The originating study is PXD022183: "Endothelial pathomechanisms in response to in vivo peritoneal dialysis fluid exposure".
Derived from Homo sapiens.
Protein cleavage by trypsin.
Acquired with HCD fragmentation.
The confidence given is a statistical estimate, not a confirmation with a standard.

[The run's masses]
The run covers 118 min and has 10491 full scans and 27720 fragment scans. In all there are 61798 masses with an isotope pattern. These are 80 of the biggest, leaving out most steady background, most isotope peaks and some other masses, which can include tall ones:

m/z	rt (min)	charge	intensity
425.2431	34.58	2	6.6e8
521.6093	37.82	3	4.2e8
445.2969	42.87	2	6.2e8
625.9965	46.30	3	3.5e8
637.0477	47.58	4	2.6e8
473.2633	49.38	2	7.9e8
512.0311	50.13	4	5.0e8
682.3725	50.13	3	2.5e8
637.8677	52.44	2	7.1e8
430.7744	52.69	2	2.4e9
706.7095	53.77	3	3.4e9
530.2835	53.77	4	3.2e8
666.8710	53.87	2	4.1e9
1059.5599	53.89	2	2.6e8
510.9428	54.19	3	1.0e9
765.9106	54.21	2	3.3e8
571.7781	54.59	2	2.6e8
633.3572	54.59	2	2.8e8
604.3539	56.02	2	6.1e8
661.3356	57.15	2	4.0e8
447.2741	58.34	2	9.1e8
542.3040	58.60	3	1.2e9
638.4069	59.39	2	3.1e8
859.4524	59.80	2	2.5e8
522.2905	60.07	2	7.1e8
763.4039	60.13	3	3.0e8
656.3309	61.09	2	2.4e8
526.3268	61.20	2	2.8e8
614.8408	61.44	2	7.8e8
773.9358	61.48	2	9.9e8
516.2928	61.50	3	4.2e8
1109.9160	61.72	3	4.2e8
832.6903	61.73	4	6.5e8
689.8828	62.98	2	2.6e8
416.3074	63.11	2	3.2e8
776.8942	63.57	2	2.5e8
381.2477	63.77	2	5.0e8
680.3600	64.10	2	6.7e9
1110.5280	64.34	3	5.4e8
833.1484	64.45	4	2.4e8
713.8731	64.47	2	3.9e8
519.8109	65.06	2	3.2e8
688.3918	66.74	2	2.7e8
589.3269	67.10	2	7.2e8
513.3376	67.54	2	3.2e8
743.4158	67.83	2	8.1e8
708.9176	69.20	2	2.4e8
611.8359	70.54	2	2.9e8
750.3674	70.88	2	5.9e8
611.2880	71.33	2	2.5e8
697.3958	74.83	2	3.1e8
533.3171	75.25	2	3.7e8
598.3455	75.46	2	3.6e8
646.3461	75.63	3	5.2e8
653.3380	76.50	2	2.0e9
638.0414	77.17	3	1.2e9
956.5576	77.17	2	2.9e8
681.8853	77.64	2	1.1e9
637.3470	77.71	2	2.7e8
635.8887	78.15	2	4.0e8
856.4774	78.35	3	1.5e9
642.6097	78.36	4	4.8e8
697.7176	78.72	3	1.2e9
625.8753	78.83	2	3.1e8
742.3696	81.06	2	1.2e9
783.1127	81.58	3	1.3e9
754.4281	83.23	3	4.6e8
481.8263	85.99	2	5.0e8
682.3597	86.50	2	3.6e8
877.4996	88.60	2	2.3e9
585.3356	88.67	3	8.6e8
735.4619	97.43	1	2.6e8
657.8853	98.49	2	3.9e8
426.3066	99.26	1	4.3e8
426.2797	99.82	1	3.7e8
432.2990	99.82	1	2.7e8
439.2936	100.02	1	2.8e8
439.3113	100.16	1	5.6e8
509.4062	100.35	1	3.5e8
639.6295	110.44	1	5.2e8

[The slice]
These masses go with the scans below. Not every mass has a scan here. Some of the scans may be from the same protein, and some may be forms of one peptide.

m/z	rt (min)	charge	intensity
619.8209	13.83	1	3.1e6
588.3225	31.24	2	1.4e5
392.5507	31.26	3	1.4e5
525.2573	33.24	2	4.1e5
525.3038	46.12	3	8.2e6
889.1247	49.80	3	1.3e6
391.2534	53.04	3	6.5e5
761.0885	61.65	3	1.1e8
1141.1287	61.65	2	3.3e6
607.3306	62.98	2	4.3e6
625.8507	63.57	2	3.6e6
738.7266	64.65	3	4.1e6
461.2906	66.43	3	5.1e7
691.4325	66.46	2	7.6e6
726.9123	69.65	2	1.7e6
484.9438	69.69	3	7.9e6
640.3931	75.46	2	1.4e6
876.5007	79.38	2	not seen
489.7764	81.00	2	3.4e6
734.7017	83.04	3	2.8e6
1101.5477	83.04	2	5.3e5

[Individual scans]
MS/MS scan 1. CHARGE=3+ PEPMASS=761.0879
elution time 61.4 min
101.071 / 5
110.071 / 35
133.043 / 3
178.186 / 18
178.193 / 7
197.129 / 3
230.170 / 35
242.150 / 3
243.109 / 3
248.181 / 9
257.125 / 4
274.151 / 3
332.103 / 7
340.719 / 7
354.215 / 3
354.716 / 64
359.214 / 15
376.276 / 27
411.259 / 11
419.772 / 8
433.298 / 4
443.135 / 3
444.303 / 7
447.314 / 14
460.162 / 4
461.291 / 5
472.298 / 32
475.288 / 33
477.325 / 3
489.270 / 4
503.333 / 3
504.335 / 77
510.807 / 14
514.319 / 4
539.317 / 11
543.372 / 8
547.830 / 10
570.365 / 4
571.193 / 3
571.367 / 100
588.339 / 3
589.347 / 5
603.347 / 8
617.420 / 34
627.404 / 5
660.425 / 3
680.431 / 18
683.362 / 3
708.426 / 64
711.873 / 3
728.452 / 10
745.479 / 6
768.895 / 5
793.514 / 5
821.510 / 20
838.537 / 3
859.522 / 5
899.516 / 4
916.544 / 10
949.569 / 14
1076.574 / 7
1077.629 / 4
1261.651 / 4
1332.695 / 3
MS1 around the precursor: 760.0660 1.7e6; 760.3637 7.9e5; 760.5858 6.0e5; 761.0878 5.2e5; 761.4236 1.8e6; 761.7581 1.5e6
Fragment matches:
y1	376.276
y2	447.314
y3	504.335
y4	617.420
y5	745.479
y6	859.522
y7	916.544
y8	1076.574
y10	1261.651
y11	1332.695
b1	359.214
b2	472.298
b3	571.367
b4	708.426
b4++	354.716
b5	821.510
b5++	411.259
b6	949.569
b6++	475.288
b7++	510.807
b8	1077.629
b8++	539.317
b9++	603.347
b10++	683.362
b11++	711.873
b12++	768.895
y5-NH3	728.452
y7-NH3	899.516
a2	444.303
a3	543.372
a4	680.431
a5	793.514
int. IQ	242.150
int. NQ	243.109
int. QAG	257.125
int. C[Carbamidomethyl]GN	332.103
int. QC[Carbamidomethyl]GN	460.162
Q immonium	101.071
H immonium	110.071
C(cam) immonium	133.043
intact tag	230.170
Top candidate: [TMT6plex]-EIVHIQAGQC[Carbamidomethyl]GNQIGAK[TMT6plex] (confidence 50%); else [TMT6plex]-EIVHLQAGQC[Carbamidomethyl]GNQIGAK[TMT6plex] (confidence 50%)
Protein: Tubulin beta-4B chain (TUBB4B, P68371) (or a close relative)

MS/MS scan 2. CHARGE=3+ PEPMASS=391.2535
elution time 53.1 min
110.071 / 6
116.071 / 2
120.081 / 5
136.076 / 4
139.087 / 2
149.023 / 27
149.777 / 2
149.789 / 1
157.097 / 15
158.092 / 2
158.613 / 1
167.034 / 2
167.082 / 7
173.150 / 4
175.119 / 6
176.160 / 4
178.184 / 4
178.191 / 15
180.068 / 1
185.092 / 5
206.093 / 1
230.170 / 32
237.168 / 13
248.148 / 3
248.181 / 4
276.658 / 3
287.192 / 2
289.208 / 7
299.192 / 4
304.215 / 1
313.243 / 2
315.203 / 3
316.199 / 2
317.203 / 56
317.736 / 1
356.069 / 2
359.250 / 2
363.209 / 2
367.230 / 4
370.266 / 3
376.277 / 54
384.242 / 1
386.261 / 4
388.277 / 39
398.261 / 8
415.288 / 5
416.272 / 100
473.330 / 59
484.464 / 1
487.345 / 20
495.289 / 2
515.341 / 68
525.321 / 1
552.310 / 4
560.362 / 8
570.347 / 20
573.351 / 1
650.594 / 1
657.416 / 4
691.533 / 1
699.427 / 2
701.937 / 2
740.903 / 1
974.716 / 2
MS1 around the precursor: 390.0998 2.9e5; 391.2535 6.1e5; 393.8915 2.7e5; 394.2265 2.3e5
Fragment matches:
y1	376.277
y2	473.330
y2++	237.168
y3	560.362
y4	657.416
b1	317.203
b2	416.272
b3	515.341
b5	699.427
y1-NH3	359.250
b2-H2O	398.261
a1	289.208
a2	388.277
a3	487.345
int. PS-CO	157.097
int. PS-H2O	167.082
int. PS	185.092
intact tag	230.170
Top candidate: [TMT6plex]-SVVPSPK[TMT6plex] (confidence 99%)
Protein: Tubulin beta-4B chain (TUBB4B, P68371) (or a close relative)

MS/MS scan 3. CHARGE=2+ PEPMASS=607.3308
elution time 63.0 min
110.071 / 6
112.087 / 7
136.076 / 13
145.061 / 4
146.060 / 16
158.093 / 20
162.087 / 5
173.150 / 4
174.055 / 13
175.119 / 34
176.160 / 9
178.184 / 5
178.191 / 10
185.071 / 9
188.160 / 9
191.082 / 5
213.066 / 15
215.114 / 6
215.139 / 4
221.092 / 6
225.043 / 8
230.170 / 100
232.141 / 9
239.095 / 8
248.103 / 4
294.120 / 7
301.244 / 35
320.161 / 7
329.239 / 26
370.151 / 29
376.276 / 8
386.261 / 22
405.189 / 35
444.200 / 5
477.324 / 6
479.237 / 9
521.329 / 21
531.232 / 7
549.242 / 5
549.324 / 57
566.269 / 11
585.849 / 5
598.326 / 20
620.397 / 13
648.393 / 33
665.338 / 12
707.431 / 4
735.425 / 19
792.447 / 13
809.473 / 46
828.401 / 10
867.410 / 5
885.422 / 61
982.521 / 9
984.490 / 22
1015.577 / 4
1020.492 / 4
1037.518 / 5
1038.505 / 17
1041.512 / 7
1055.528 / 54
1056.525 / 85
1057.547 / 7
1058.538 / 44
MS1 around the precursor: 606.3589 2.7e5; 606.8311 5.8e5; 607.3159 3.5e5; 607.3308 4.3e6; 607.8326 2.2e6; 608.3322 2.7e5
Fragment matches:
y1	175.119
y2	232.141
y4	479.237
y5	566.269
y6	665.338
y7	828.401
y8	885.422
b1	329.239
b2	386.261
b3	549.324
b4	648.393
b5	735.425
b6	792.447
b7	982.521
y1-NH3	158.093
y2-NH3	215.114
y3-NH3	405.189
y5-NH3	549.242
y8-H2O	867.410
a1	301.244
a3	521.329
a4	620.397
a5	707.431
p-H2O++	598.326
int. SG	145.061
int. GY	221.092
int. GW[Trp->Kynurenin]	248.103
int. GYV	320.161
R-NH3 immonium	112.087
Y immonium	136.076
intact tag	230.170
Top candidate: [TMT6plex]-VGYVSGW[Trp->Kynurenin]GR (confidence 90%)
Protein: Haptoglobin (HP, P00738)

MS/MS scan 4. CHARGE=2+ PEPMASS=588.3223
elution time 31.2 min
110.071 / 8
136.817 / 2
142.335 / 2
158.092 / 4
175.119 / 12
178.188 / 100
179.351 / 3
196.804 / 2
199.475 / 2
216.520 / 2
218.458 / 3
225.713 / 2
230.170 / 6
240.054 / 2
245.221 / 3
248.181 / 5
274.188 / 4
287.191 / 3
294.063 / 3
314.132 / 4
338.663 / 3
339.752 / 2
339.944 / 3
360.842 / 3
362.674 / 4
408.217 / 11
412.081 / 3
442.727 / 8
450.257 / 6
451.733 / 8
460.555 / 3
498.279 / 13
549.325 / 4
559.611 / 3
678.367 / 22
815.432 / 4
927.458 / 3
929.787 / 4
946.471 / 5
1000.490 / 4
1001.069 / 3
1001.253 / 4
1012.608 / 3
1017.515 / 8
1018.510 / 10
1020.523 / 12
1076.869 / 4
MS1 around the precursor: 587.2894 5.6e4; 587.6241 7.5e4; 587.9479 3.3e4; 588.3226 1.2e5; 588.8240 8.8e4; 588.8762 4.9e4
Fragment matches:
y1	175.119
y2	274.188
y4	498.279
b1	287.191
b2	450.257
b3	549.325
b4	678.367
b5	815.432
b5++	408.217
b6++	451.733
y1-NH3	158.092
b6-H2O++	442.727
H immonium	110.071
intact tag	230.170
Top candidate: [TMT6plex]-GYVEHSVR (confidence 99%)
Protein: Haptoglobin (HP, P00738)

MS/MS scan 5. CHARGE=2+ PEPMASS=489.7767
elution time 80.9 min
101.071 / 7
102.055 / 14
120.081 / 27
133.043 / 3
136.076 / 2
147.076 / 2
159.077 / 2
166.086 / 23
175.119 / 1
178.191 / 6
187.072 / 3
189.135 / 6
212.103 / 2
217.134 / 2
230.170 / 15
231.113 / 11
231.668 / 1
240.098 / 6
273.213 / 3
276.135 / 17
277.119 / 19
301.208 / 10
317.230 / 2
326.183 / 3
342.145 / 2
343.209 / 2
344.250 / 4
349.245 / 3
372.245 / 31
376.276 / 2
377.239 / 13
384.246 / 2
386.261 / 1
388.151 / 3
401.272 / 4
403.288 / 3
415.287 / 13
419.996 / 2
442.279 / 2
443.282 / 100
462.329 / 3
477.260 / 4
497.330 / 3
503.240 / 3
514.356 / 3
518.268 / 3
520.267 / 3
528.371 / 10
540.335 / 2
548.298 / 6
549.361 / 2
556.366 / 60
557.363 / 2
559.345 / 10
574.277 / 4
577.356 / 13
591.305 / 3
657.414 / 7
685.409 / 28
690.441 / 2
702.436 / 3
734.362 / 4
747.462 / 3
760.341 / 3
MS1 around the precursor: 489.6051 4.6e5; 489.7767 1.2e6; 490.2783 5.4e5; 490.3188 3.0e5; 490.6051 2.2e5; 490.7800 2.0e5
Fragment matches:
y1	166.086
b1	301.208
b2	372.245
b3	443.282
b4	556.366
b5	685.409
y2-H2O	276.135
y2-NH3	277.119
a1	273.213
a2	344.250
a3	415.287
a4	528.371
a5	657.414
Q immonium	101.071
E immonium	102.055
F immonium	120.081
intact tag	230.170
Top candidate: [TMT6plex]-AAALEQF (confidence 98%)
Protein: NAD(P) transhydrogenase, mitochondrial (NNT, Q13423)

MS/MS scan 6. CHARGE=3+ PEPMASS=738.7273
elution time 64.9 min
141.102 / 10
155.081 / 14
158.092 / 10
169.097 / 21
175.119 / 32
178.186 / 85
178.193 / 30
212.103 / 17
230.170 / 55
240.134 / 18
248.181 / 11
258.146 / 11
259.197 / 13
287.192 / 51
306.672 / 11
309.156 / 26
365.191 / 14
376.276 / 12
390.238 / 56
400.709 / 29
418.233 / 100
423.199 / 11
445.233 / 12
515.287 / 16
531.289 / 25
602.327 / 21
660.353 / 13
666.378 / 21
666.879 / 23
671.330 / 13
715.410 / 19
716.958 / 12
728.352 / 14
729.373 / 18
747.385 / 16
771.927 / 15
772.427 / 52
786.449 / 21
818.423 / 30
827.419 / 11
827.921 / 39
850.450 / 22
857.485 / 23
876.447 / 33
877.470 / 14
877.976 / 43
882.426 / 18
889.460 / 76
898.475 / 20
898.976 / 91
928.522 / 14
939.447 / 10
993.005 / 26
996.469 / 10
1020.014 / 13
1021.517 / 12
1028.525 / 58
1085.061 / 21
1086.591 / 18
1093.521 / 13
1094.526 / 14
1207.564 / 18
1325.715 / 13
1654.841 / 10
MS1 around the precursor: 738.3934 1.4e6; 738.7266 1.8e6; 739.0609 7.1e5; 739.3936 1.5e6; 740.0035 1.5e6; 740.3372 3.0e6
Fragment matches:
y1	175.119
y5	531.289
y6	602.327
y7	715.410
y8	786.449
y9	857.485
y10	928.522
y12	1086.591
y15	1325.715
b6	660.353
b7	747.385
b8	818.423
b9	889.460
y1-NH3	158.092
b7-H2O	729.373
int. AAP	240.134
intact tag	230.170
Top candidate: [TMT6plex]-SGASGASAAPAASAAAALAPSATR (confidence 98%)
Protein: Centromere protein V (CENPV, Q7Z7K6)

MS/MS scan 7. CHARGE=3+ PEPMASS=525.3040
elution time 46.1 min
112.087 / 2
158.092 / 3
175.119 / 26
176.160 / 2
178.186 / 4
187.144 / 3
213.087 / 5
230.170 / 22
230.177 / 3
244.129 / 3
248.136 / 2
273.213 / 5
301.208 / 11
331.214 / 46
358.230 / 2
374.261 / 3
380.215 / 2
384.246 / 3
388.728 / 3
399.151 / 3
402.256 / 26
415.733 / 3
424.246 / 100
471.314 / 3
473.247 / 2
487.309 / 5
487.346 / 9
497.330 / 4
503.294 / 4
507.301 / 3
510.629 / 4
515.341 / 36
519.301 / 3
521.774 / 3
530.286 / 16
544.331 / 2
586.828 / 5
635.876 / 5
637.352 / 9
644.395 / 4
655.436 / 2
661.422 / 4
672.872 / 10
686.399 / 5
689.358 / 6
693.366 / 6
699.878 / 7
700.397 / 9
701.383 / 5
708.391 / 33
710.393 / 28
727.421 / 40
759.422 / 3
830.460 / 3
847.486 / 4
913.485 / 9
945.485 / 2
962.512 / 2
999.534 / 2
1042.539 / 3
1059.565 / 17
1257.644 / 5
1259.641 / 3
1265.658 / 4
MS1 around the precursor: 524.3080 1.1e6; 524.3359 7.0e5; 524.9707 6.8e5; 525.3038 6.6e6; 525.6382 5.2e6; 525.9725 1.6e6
Fragment matches:
y1	175.119
y3	661.422
y3++	331.214
y4++	388.728
y5	847.486
y5++	424.246
y6	962.512
y7	1059.565
y7++	530.286
y8++	586.828
y9++	637.352
b1	301.208
b2	402.256
b3	515.341
b5	727.421
b7	913.485
b8++	635.876
b9++	700.397
y1-NH3	158.092
y3-NH3	644.395
y4-NH3	759.422
y4-NH3++	380.215
y5-NH3	830.460
y5-NH3++	415.733
y6-NH3	945.485
y6-NH3++	473.247
y7-NH3	1042.539
y7-NH3++	521.774
b2-H2O	384.246
b3-H2O	497.330
a1	273.213
a2	374.261
a3	487.346
p-H2O+++	519.301
int. PD	213.087
int. PDAD	399.151
int. K[TMT6plex]E	487.309
int. ADK[TMT6plex]	544.331
R-NH3 immonium	112.087
intact tag	230.170
Top candidate: [TMT6plex]-ATLPDADK[TMT6plex]ER (confidence 99%)
Protein: Alpha-actinin-1 (ACTN1, P12814)

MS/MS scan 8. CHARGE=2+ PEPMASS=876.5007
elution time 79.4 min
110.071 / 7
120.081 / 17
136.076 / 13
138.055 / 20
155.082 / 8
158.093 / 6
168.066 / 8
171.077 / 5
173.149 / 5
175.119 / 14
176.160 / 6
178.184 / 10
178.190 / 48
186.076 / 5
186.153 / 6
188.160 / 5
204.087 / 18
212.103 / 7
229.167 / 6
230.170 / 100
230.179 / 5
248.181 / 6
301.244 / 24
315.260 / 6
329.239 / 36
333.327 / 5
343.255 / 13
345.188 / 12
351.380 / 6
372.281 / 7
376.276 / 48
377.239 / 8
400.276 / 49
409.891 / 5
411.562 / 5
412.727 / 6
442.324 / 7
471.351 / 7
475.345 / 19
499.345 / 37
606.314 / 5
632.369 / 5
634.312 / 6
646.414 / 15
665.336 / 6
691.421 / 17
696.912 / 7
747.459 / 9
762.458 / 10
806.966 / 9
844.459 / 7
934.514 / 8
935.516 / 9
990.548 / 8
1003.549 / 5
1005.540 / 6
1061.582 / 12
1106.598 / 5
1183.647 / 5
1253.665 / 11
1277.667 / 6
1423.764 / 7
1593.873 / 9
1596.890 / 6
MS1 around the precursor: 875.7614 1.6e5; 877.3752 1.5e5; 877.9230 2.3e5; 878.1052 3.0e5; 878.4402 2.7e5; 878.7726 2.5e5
Fragment matches:
y1	376.276
y2	475.345
y4	691.421
y5	762.458
y7	1005.540
y8	1106.598
y9	1253.665
y11	1423.764
b1	329.239
b2	400.276
b3	499.345
b4	646.414
b5	747.459
b7	990.548
b8	1061.582
b10	1277.667
a1	301.244
a2	372.281
a3	471.351
F immonium	120.081
intact tag	230.170
Top candidate: [TMT6plex]-VAVFTENASEVK[TMT6plex] (confidence 99%)
Protein: Large ribosomal subunit protein uL1m (MRPL1, Q9BYD6)

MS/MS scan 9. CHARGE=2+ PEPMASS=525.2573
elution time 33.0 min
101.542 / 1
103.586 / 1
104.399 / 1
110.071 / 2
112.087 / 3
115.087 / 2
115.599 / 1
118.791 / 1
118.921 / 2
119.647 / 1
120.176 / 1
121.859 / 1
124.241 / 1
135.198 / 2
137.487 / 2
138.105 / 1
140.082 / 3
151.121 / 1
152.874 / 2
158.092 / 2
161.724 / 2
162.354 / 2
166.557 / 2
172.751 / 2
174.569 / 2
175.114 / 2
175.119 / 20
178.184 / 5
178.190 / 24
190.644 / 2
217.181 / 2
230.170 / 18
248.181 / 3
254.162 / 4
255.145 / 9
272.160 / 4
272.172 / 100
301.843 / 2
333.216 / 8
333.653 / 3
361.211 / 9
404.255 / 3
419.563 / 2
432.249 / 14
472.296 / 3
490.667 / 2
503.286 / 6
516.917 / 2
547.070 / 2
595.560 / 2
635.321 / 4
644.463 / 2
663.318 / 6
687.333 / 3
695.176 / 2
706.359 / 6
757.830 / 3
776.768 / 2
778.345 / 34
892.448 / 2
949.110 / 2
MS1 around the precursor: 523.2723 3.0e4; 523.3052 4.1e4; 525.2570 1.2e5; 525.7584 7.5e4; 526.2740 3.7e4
Fragment matches:
y1	175.119
y2	272.172
b1	361.211
b2	432.249
b3	503.286
b4	663.318
b5	778.345
y1-NH3	158.092
y2-H2O	254.162
y2-NH3	255.145
a1	333.216
a2	404.255
a4	635.321
R-NH3 immonium	112.087
intact tag	230.170
Top candidate: [TMT6plex]-MAAC[Carbamidomethyl]DPR (confidence 99%)
Protein: Tubulin beta-4B chain (TUBB4B, P68371) (or a close relative)

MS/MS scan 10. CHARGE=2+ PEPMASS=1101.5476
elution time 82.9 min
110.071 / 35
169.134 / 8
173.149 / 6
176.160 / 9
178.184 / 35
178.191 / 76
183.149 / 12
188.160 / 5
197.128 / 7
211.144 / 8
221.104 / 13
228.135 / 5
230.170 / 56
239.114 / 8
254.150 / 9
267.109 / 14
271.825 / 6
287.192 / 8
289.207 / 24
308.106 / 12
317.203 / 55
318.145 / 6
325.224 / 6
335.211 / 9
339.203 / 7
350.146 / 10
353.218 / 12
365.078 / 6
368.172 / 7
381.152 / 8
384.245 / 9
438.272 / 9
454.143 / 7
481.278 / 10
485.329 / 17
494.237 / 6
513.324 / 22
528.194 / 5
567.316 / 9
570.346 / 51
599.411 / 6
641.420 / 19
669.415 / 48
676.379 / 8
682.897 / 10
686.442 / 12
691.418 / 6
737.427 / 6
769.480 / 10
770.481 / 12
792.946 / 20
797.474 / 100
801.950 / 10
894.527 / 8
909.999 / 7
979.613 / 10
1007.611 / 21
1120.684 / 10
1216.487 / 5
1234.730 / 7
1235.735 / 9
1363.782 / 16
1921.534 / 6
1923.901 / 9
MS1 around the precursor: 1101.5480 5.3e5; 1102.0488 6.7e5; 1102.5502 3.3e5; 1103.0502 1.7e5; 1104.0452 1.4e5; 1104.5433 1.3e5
Fragment matches:
y4	454.143
b1	317.203
b3	513.324
b4	570.346
b5	669.415
b6	797.474
b7	894.527
b8	1007.611
b10	1234.730
b11	1363.782
a1	289.207
a3	485.329
a5	641.420
a6	769.480
a8	979.613
int. PV-CO	169.134
int. PI-CO	183.149
int. PV	197.128
int. PI	211.144
int. HT-H2O	221.104
int. VQ	228.135
int. HT	239.114
int. PVG	254.150
int. EH	267.109
int. FC[Carbamidomethyl]	308.106
int. QPI	339.203
int. PVGV	353.218
int. NEH	381.152
int. VQPI	438.272
int. PVGVQ	481.278
int. LNEH	494.237
int. PILNE	567.316
H immonium	110.071
intact tag	230.170
b10 iso1	1235.735
Top candidate: [TMT6plex]-SPVGVQPILNEHTFC[Carbamidomethyl]AGM[Oxidation] (confidence 70%); else [TMT6plex]-SPVGVQPILNEH[Oxidation]TFC[Carbamidomethyl]AGM (confidence 30%)
Protein: Haptoglobin (HP, P00738)

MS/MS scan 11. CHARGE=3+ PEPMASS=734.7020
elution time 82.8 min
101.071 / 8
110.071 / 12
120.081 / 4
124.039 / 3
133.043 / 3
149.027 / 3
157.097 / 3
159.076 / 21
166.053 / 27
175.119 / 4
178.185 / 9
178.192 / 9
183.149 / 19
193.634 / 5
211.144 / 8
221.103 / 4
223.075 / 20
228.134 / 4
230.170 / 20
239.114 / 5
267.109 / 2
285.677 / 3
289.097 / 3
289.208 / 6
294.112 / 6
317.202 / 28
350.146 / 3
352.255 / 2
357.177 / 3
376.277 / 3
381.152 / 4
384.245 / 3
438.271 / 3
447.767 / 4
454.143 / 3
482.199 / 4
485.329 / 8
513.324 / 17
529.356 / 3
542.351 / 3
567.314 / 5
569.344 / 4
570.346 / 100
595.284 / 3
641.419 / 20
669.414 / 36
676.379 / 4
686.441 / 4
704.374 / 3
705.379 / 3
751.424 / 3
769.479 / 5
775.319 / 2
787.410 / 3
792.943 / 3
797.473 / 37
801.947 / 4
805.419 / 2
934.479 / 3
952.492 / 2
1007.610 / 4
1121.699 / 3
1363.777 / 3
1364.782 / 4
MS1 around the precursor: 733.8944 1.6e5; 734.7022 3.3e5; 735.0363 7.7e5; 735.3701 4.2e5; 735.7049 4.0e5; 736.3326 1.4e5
Fragment matches:
y1	166.053
y2	223.075
y3	294.112
y4	454.143
b1	317.202
b3	513.324
b4	570.346
b5	669.414
b6	797.473
b8	1007.610
b11	1363.777
y2-CH4SO	159.076
y7-CH4SO	775.319
a1	289.208
a3	485.329
a4	542.351
a5	641.419
a6	769.479
int. VG	157.097
int. PI-CO	183.149
int. PI	211.144
int. HT-H2O	221.103
int. VQ	228.134
int. HT	239.114
int. EH	267.109
int. C[Carbamidomethyl]AG	289.097
int. LNE	357.177
int. NEH	381.152
int. VQPI	438.271
int. NEHT	482.199
int. PILNE	567.314
int. PILNEH	704.374
Q immonium	101.071
H immonium	110.071
F immonium	120.081
C(cam) immonium	133.043
intact tag	230.170
b11 iso1	1364.782
Top candidate: [TMT6plex]-SPVGVQPILNEHTFC[Carbamidomethyl]AGM[Oxidation] (confidence 99%)
Protein: Haptoglobin (HP, P00738)

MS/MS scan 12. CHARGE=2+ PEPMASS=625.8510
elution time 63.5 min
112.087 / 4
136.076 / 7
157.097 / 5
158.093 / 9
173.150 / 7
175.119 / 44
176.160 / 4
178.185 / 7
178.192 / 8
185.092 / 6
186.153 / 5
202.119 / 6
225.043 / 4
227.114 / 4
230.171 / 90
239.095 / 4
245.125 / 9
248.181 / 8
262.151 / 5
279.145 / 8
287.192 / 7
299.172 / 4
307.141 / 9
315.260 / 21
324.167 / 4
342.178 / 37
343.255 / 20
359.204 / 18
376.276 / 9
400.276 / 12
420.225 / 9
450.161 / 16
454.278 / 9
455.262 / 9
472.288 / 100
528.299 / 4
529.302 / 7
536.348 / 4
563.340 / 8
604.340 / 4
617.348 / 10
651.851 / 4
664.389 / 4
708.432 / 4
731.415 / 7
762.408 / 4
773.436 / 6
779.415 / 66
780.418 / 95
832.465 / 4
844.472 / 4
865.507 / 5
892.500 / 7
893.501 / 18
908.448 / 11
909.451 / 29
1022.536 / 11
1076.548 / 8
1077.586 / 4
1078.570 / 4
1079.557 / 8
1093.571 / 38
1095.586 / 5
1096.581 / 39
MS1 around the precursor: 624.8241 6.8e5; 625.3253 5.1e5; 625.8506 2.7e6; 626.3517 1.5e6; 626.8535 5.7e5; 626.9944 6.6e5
Fragment matches:
y1	175.119
y2	262.151
y3	359.204
y4	472.288
y8	908.448
b1	343.255
b2	400.276
b3	563.340
b4	664.389
b5	779.415
b6	892.500
y1-NH3	158.093
y2-NH3	245.125
y3-NH3	342.178
y4-H2O	454.278
y4-NH3	455.262
a1	315.260
int. PS-CO	157.097
int. PS	185.092
R-NH3 immonium	112.087
Y immonium	136.076
intact tag	230.171
Top candidate: [TMT6plex]-IGYTDLPSR (confidence 99%)
Protein: NAD(P) transhydrogenase, mitochondrial (NNT, Q13423)

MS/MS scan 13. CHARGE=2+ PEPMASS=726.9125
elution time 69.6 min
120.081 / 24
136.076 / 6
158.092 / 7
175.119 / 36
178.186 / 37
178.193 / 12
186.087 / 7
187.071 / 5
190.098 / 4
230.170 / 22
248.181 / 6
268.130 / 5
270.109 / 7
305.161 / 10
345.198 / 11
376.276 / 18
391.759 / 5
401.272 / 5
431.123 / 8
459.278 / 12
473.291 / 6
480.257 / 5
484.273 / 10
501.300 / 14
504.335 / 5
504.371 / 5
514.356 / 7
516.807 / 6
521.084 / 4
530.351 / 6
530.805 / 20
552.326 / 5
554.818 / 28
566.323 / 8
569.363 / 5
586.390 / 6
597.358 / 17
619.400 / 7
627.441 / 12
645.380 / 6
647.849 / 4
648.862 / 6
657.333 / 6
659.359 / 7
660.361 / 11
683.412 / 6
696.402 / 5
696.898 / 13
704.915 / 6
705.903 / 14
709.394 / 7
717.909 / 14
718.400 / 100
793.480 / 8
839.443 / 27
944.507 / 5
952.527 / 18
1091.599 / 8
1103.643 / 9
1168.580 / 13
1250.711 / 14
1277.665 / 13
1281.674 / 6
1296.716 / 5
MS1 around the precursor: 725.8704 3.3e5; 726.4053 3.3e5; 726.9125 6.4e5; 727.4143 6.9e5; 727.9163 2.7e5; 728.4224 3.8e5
Fragment matches:
y1	175.119
y4	480.257
y7	839.443
y8	952.527
y9++	554.818
b1	345.198
b2	501.300
b7++	530.805
b8++	566.323
y1-NH3	158.092
y2-NH3	305.161
y9-NH3	1091.599
b2-NH3	484.273
b3-NH3	597.358
b5-NH3	793.480
a3	586.390
p-H2O++	717.909
p-NH3++	718.400
F immonium	120.081
Y immonium	136.076
intact tag	230.170
Top candidate: [TMT6plex]-DRIPVYSAFR (confidence 99%)
Protein: Endonuclease domain-containing 1 protein (ENDOD1, O94919)

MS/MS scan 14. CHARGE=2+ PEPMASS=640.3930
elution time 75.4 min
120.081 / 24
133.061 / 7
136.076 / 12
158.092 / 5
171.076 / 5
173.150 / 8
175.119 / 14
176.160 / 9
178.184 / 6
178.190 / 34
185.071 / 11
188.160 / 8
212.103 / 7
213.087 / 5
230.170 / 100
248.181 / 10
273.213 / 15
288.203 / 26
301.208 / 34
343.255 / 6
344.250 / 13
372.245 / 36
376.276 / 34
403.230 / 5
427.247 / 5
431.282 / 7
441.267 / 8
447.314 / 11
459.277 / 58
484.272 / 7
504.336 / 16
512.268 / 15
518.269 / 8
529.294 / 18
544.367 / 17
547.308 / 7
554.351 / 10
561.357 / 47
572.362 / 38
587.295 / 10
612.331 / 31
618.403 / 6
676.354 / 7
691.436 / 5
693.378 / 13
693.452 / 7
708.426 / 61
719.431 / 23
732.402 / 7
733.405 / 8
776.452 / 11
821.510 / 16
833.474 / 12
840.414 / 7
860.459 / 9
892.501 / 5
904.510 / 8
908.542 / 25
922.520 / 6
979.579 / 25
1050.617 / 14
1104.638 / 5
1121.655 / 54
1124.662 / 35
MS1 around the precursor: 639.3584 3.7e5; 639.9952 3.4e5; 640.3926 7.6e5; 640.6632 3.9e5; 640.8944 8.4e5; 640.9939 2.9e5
Fragment matches:
y1	376.276
y2	447.314
y3	504.336
y4	561.357
y5	708.426
y6	821.510
y7	908.542
y8	979.579
b1	301.208
b2	372.245
b3	459.277
b4	572.362
b5	719.431
b6	776.452
b7	833.474
b8	904.510
b3-H2O	441.267
b4-H2O	554.351
a1	273.213
a2	344.250
a3	431.282
a4	544.367
a5	691.436
F immonium	120.081
intact tag	230.170
Top candidate: [TMT6plex]-AASIFGGAK[TMT6plex] (confidence 99%)
Protein: Eukaryotic translation initiation factor 4B (EIF4B, P23588)

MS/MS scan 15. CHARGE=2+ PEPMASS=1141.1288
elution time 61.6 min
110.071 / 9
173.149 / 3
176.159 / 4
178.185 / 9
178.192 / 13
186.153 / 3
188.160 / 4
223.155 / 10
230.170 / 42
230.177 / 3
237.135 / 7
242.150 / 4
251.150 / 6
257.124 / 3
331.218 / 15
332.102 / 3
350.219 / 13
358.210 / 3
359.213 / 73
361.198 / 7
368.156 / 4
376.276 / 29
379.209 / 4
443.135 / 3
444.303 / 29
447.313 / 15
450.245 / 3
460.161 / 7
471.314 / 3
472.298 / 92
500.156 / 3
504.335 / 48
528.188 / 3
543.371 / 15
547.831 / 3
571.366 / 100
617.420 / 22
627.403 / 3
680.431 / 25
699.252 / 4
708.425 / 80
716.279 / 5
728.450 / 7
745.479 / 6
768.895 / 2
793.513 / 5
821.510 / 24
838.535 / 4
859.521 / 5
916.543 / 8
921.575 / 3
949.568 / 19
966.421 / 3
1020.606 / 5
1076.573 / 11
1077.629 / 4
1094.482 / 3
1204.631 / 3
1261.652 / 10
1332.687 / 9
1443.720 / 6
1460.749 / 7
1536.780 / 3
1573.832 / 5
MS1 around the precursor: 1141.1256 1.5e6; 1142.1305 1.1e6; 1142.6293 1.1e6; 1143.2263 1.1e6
Fragment matches:
y1	376.276
y2	447.313
y3	504.335
y4	617.420
y5	745.479
y6	859.521
y7	916.543
y8	1076.573
y9	1204.631
y10	1261.652
y11	1332.687
y12	1460.749
y13	1573.832
b1	359.213
b2	472.298
b3	571.366
b4	708.425
b5	821.510
b6	949.568
b7	1020.606
b8	1077.629
b12	1536.780
b12++	768.895
y5-NH3	728.450
y12-NH3	1443.720
a1	331.218
a2	444.303
a3	543.371
a4	680.431
a5	793.513
a6	921.575
int. HI-CO	223.155
int. VH	237.135
int. IQ	242.150
int. HI	251.150
int. QAG	257.124
int. C[Carbamidomethyl]GN	332.102
int. IVH	350.219
int. HIQ	379.209
int. HIQA	450.245
int. QC[Carbamidomethyl]GN	460.161
H immonium	110.071
intact tag	230.170
Top candidate: [TMT6plex]-EIVHIQAGQC[Carbamidomethyl]GNQIGAK[TMT6plex] (confidence 50%); else [TMT6plex]-EIVHLQAGQC[Carbamidomethyl]GNQIGAK[TMT6plex] (confidence 50%)
Protein: Tubulin beta-4B chain (TUBB4B, P68371) (or a close relative)

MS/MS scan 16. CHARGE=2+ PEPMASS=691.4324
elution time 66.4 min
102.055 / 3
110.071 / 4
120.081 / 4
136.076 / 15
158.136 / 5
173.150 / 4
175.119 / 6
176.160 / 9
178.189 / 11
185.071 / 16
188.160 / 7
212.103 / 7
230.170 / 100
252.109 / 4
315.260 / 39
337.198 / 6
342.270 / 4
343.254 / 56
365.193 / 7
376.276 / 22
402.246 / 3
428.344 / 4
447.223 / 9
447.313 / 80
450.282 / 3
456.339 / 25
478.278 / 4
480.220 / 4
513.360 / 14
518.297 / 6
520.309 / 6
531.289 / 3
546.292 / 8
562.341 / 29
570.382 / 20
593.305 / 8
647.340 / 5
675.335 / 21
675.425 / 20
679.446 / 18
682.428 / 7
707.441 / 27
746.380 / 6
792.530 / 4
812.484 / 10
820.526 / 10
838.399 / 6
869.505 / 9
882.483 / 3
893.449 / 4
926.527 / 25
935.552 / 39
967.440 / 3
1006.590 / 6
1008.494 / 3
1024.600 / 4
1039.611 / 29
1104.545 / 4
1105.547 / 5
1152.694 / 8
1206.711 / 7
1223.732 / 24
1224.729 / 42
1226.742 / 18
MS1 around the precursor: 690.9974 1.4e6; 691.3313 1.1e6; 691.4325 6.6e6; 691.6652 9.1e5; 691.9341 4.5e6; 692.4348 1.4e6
Fragment matches:
y1	376.276
y2	447.313
y3	562.341
y4	675.425
y5	812.484
y6	869.505
y7	926.527
y8	1039.611
y8++	520.309
b1	343.254
b2	456.339
b3	513.360
b4	570.382
b5	707.441
b6	820.526
b7	935.552
b8	1006.590
a1	315.260
a2	428.344
a5	679.446
a6	792.530
p-H2O++	682.428
int. GGH	252.109
int. LGGH	365.193
H immonium	110.071
intact tag	230.170
Top candidate: [TMT6plex]-ILGGHLDAK[TMT6plex] (confidence 99%)
Protein: Haptoglobin (HP, P00738) (or a close relative)

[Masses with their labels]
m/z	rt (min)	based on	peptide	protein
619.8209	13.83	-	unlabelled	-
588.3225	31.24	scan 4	[TMT6plex]-GYVEHSVR	HP
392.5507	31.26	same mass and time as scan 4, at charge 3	[TMT6plex]-GYVEHSVR	HP
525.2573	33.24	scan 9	[TMT6plex]-MAAC[Carbamidomethyl]DPR	TUBB4B (or a close relative)
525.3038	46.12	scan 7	[TMT6plex]-ATLPDADK[TMT6plex]ER	ACTN1
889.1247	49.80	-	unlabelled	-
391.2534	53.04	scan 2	[TMT6plex]-SVVPSPK[TMT6plex]	TUBB4B (or a close relative)
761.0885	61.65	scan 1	[TMT6plex]-EIVHIQAGQC[Carbamidomethyl]GNQIGAK[TMT6plex] (I or L uncertain)	TUBB4B (or a close relative)
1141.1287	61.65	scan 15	[TMT6plex]-EIVHIQAGQC[Carbamidomethyl]GNQIGAK[TMT6plex] (I or L uncertain)	TUBB4B (or a close relative)
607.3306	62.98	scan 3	[TMT6plex]-VGYVSGW[Trp->Kynurenin]GR	HP
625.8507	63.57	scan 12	[TMT6plex]-IGYTDLPSR	NNT
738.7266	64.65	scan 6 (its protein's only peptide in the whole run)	[TMT6plex]-SGASGASAAPAASAAAALAPSATR	CENPV (rests on one peptide)
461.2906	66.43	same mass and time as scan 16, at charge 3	[TMT6plex]-ILGGHLDAK[TMT6plex]	HP (or a close relative)
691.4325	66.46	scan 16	[TMT6plex]-ILGGHLDAK[TMT6plex]	HP (or a close relative)
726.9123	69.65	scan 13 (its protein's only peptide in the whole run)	[TMT6plex]-DRIPVYSAFR	ENDOD1 (rests on one peptide)
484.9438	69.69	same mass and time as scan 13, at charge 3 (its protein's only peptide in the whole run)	[TMT6plex]-DRIPVYSAFR	ENDOD1 (rests on one peptide)
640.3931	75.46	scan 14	[TMT6plex]-AASIFGGAK[TMT6plex]	EIF4B
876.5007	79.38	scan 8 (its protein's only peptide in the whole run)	[TMT6plex]-VAVFTENASEVK[TMT6plex]	MRPL1 (rests on one peptide)
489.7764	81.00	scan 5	[TMT6plex]-AAALEQF	NNT
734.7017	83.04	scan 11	[TMT6plex]-SPVGVQPILNEHTFC[Carbamidomethyl]AGM[Oxidation]	HP
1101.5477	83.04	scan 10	[TMT6plex]-SPVGVQPILNEHTFC[Carbamidomethyl]AGM[Oxidation] (site uncertain)	HP

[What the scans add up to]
- Scans 1, 2, 9 and 15: 3 peptides of Tubulin beta-4B chain (TUBB4B, P68371). These scans cover residues 3-19, 168-174 and 300-306 of its 445 residues. Each could also come from a close relative.
- Scans 3, 4, 10, 11 and 16: 4 peptides of Haptoglobin (HP, P00738). These scans cover residues 42-49, 162-170, 278-286 and 326-343 of its 406 residues. 1 of the peptides could also come from a close relative.
- Scans 5 and 12: 2 peptides of NAD(P) transhydrogenase, mitochondrial (NNT, Q13423). These scans cover residues 260-266 and 371-379 of its 1086 residues.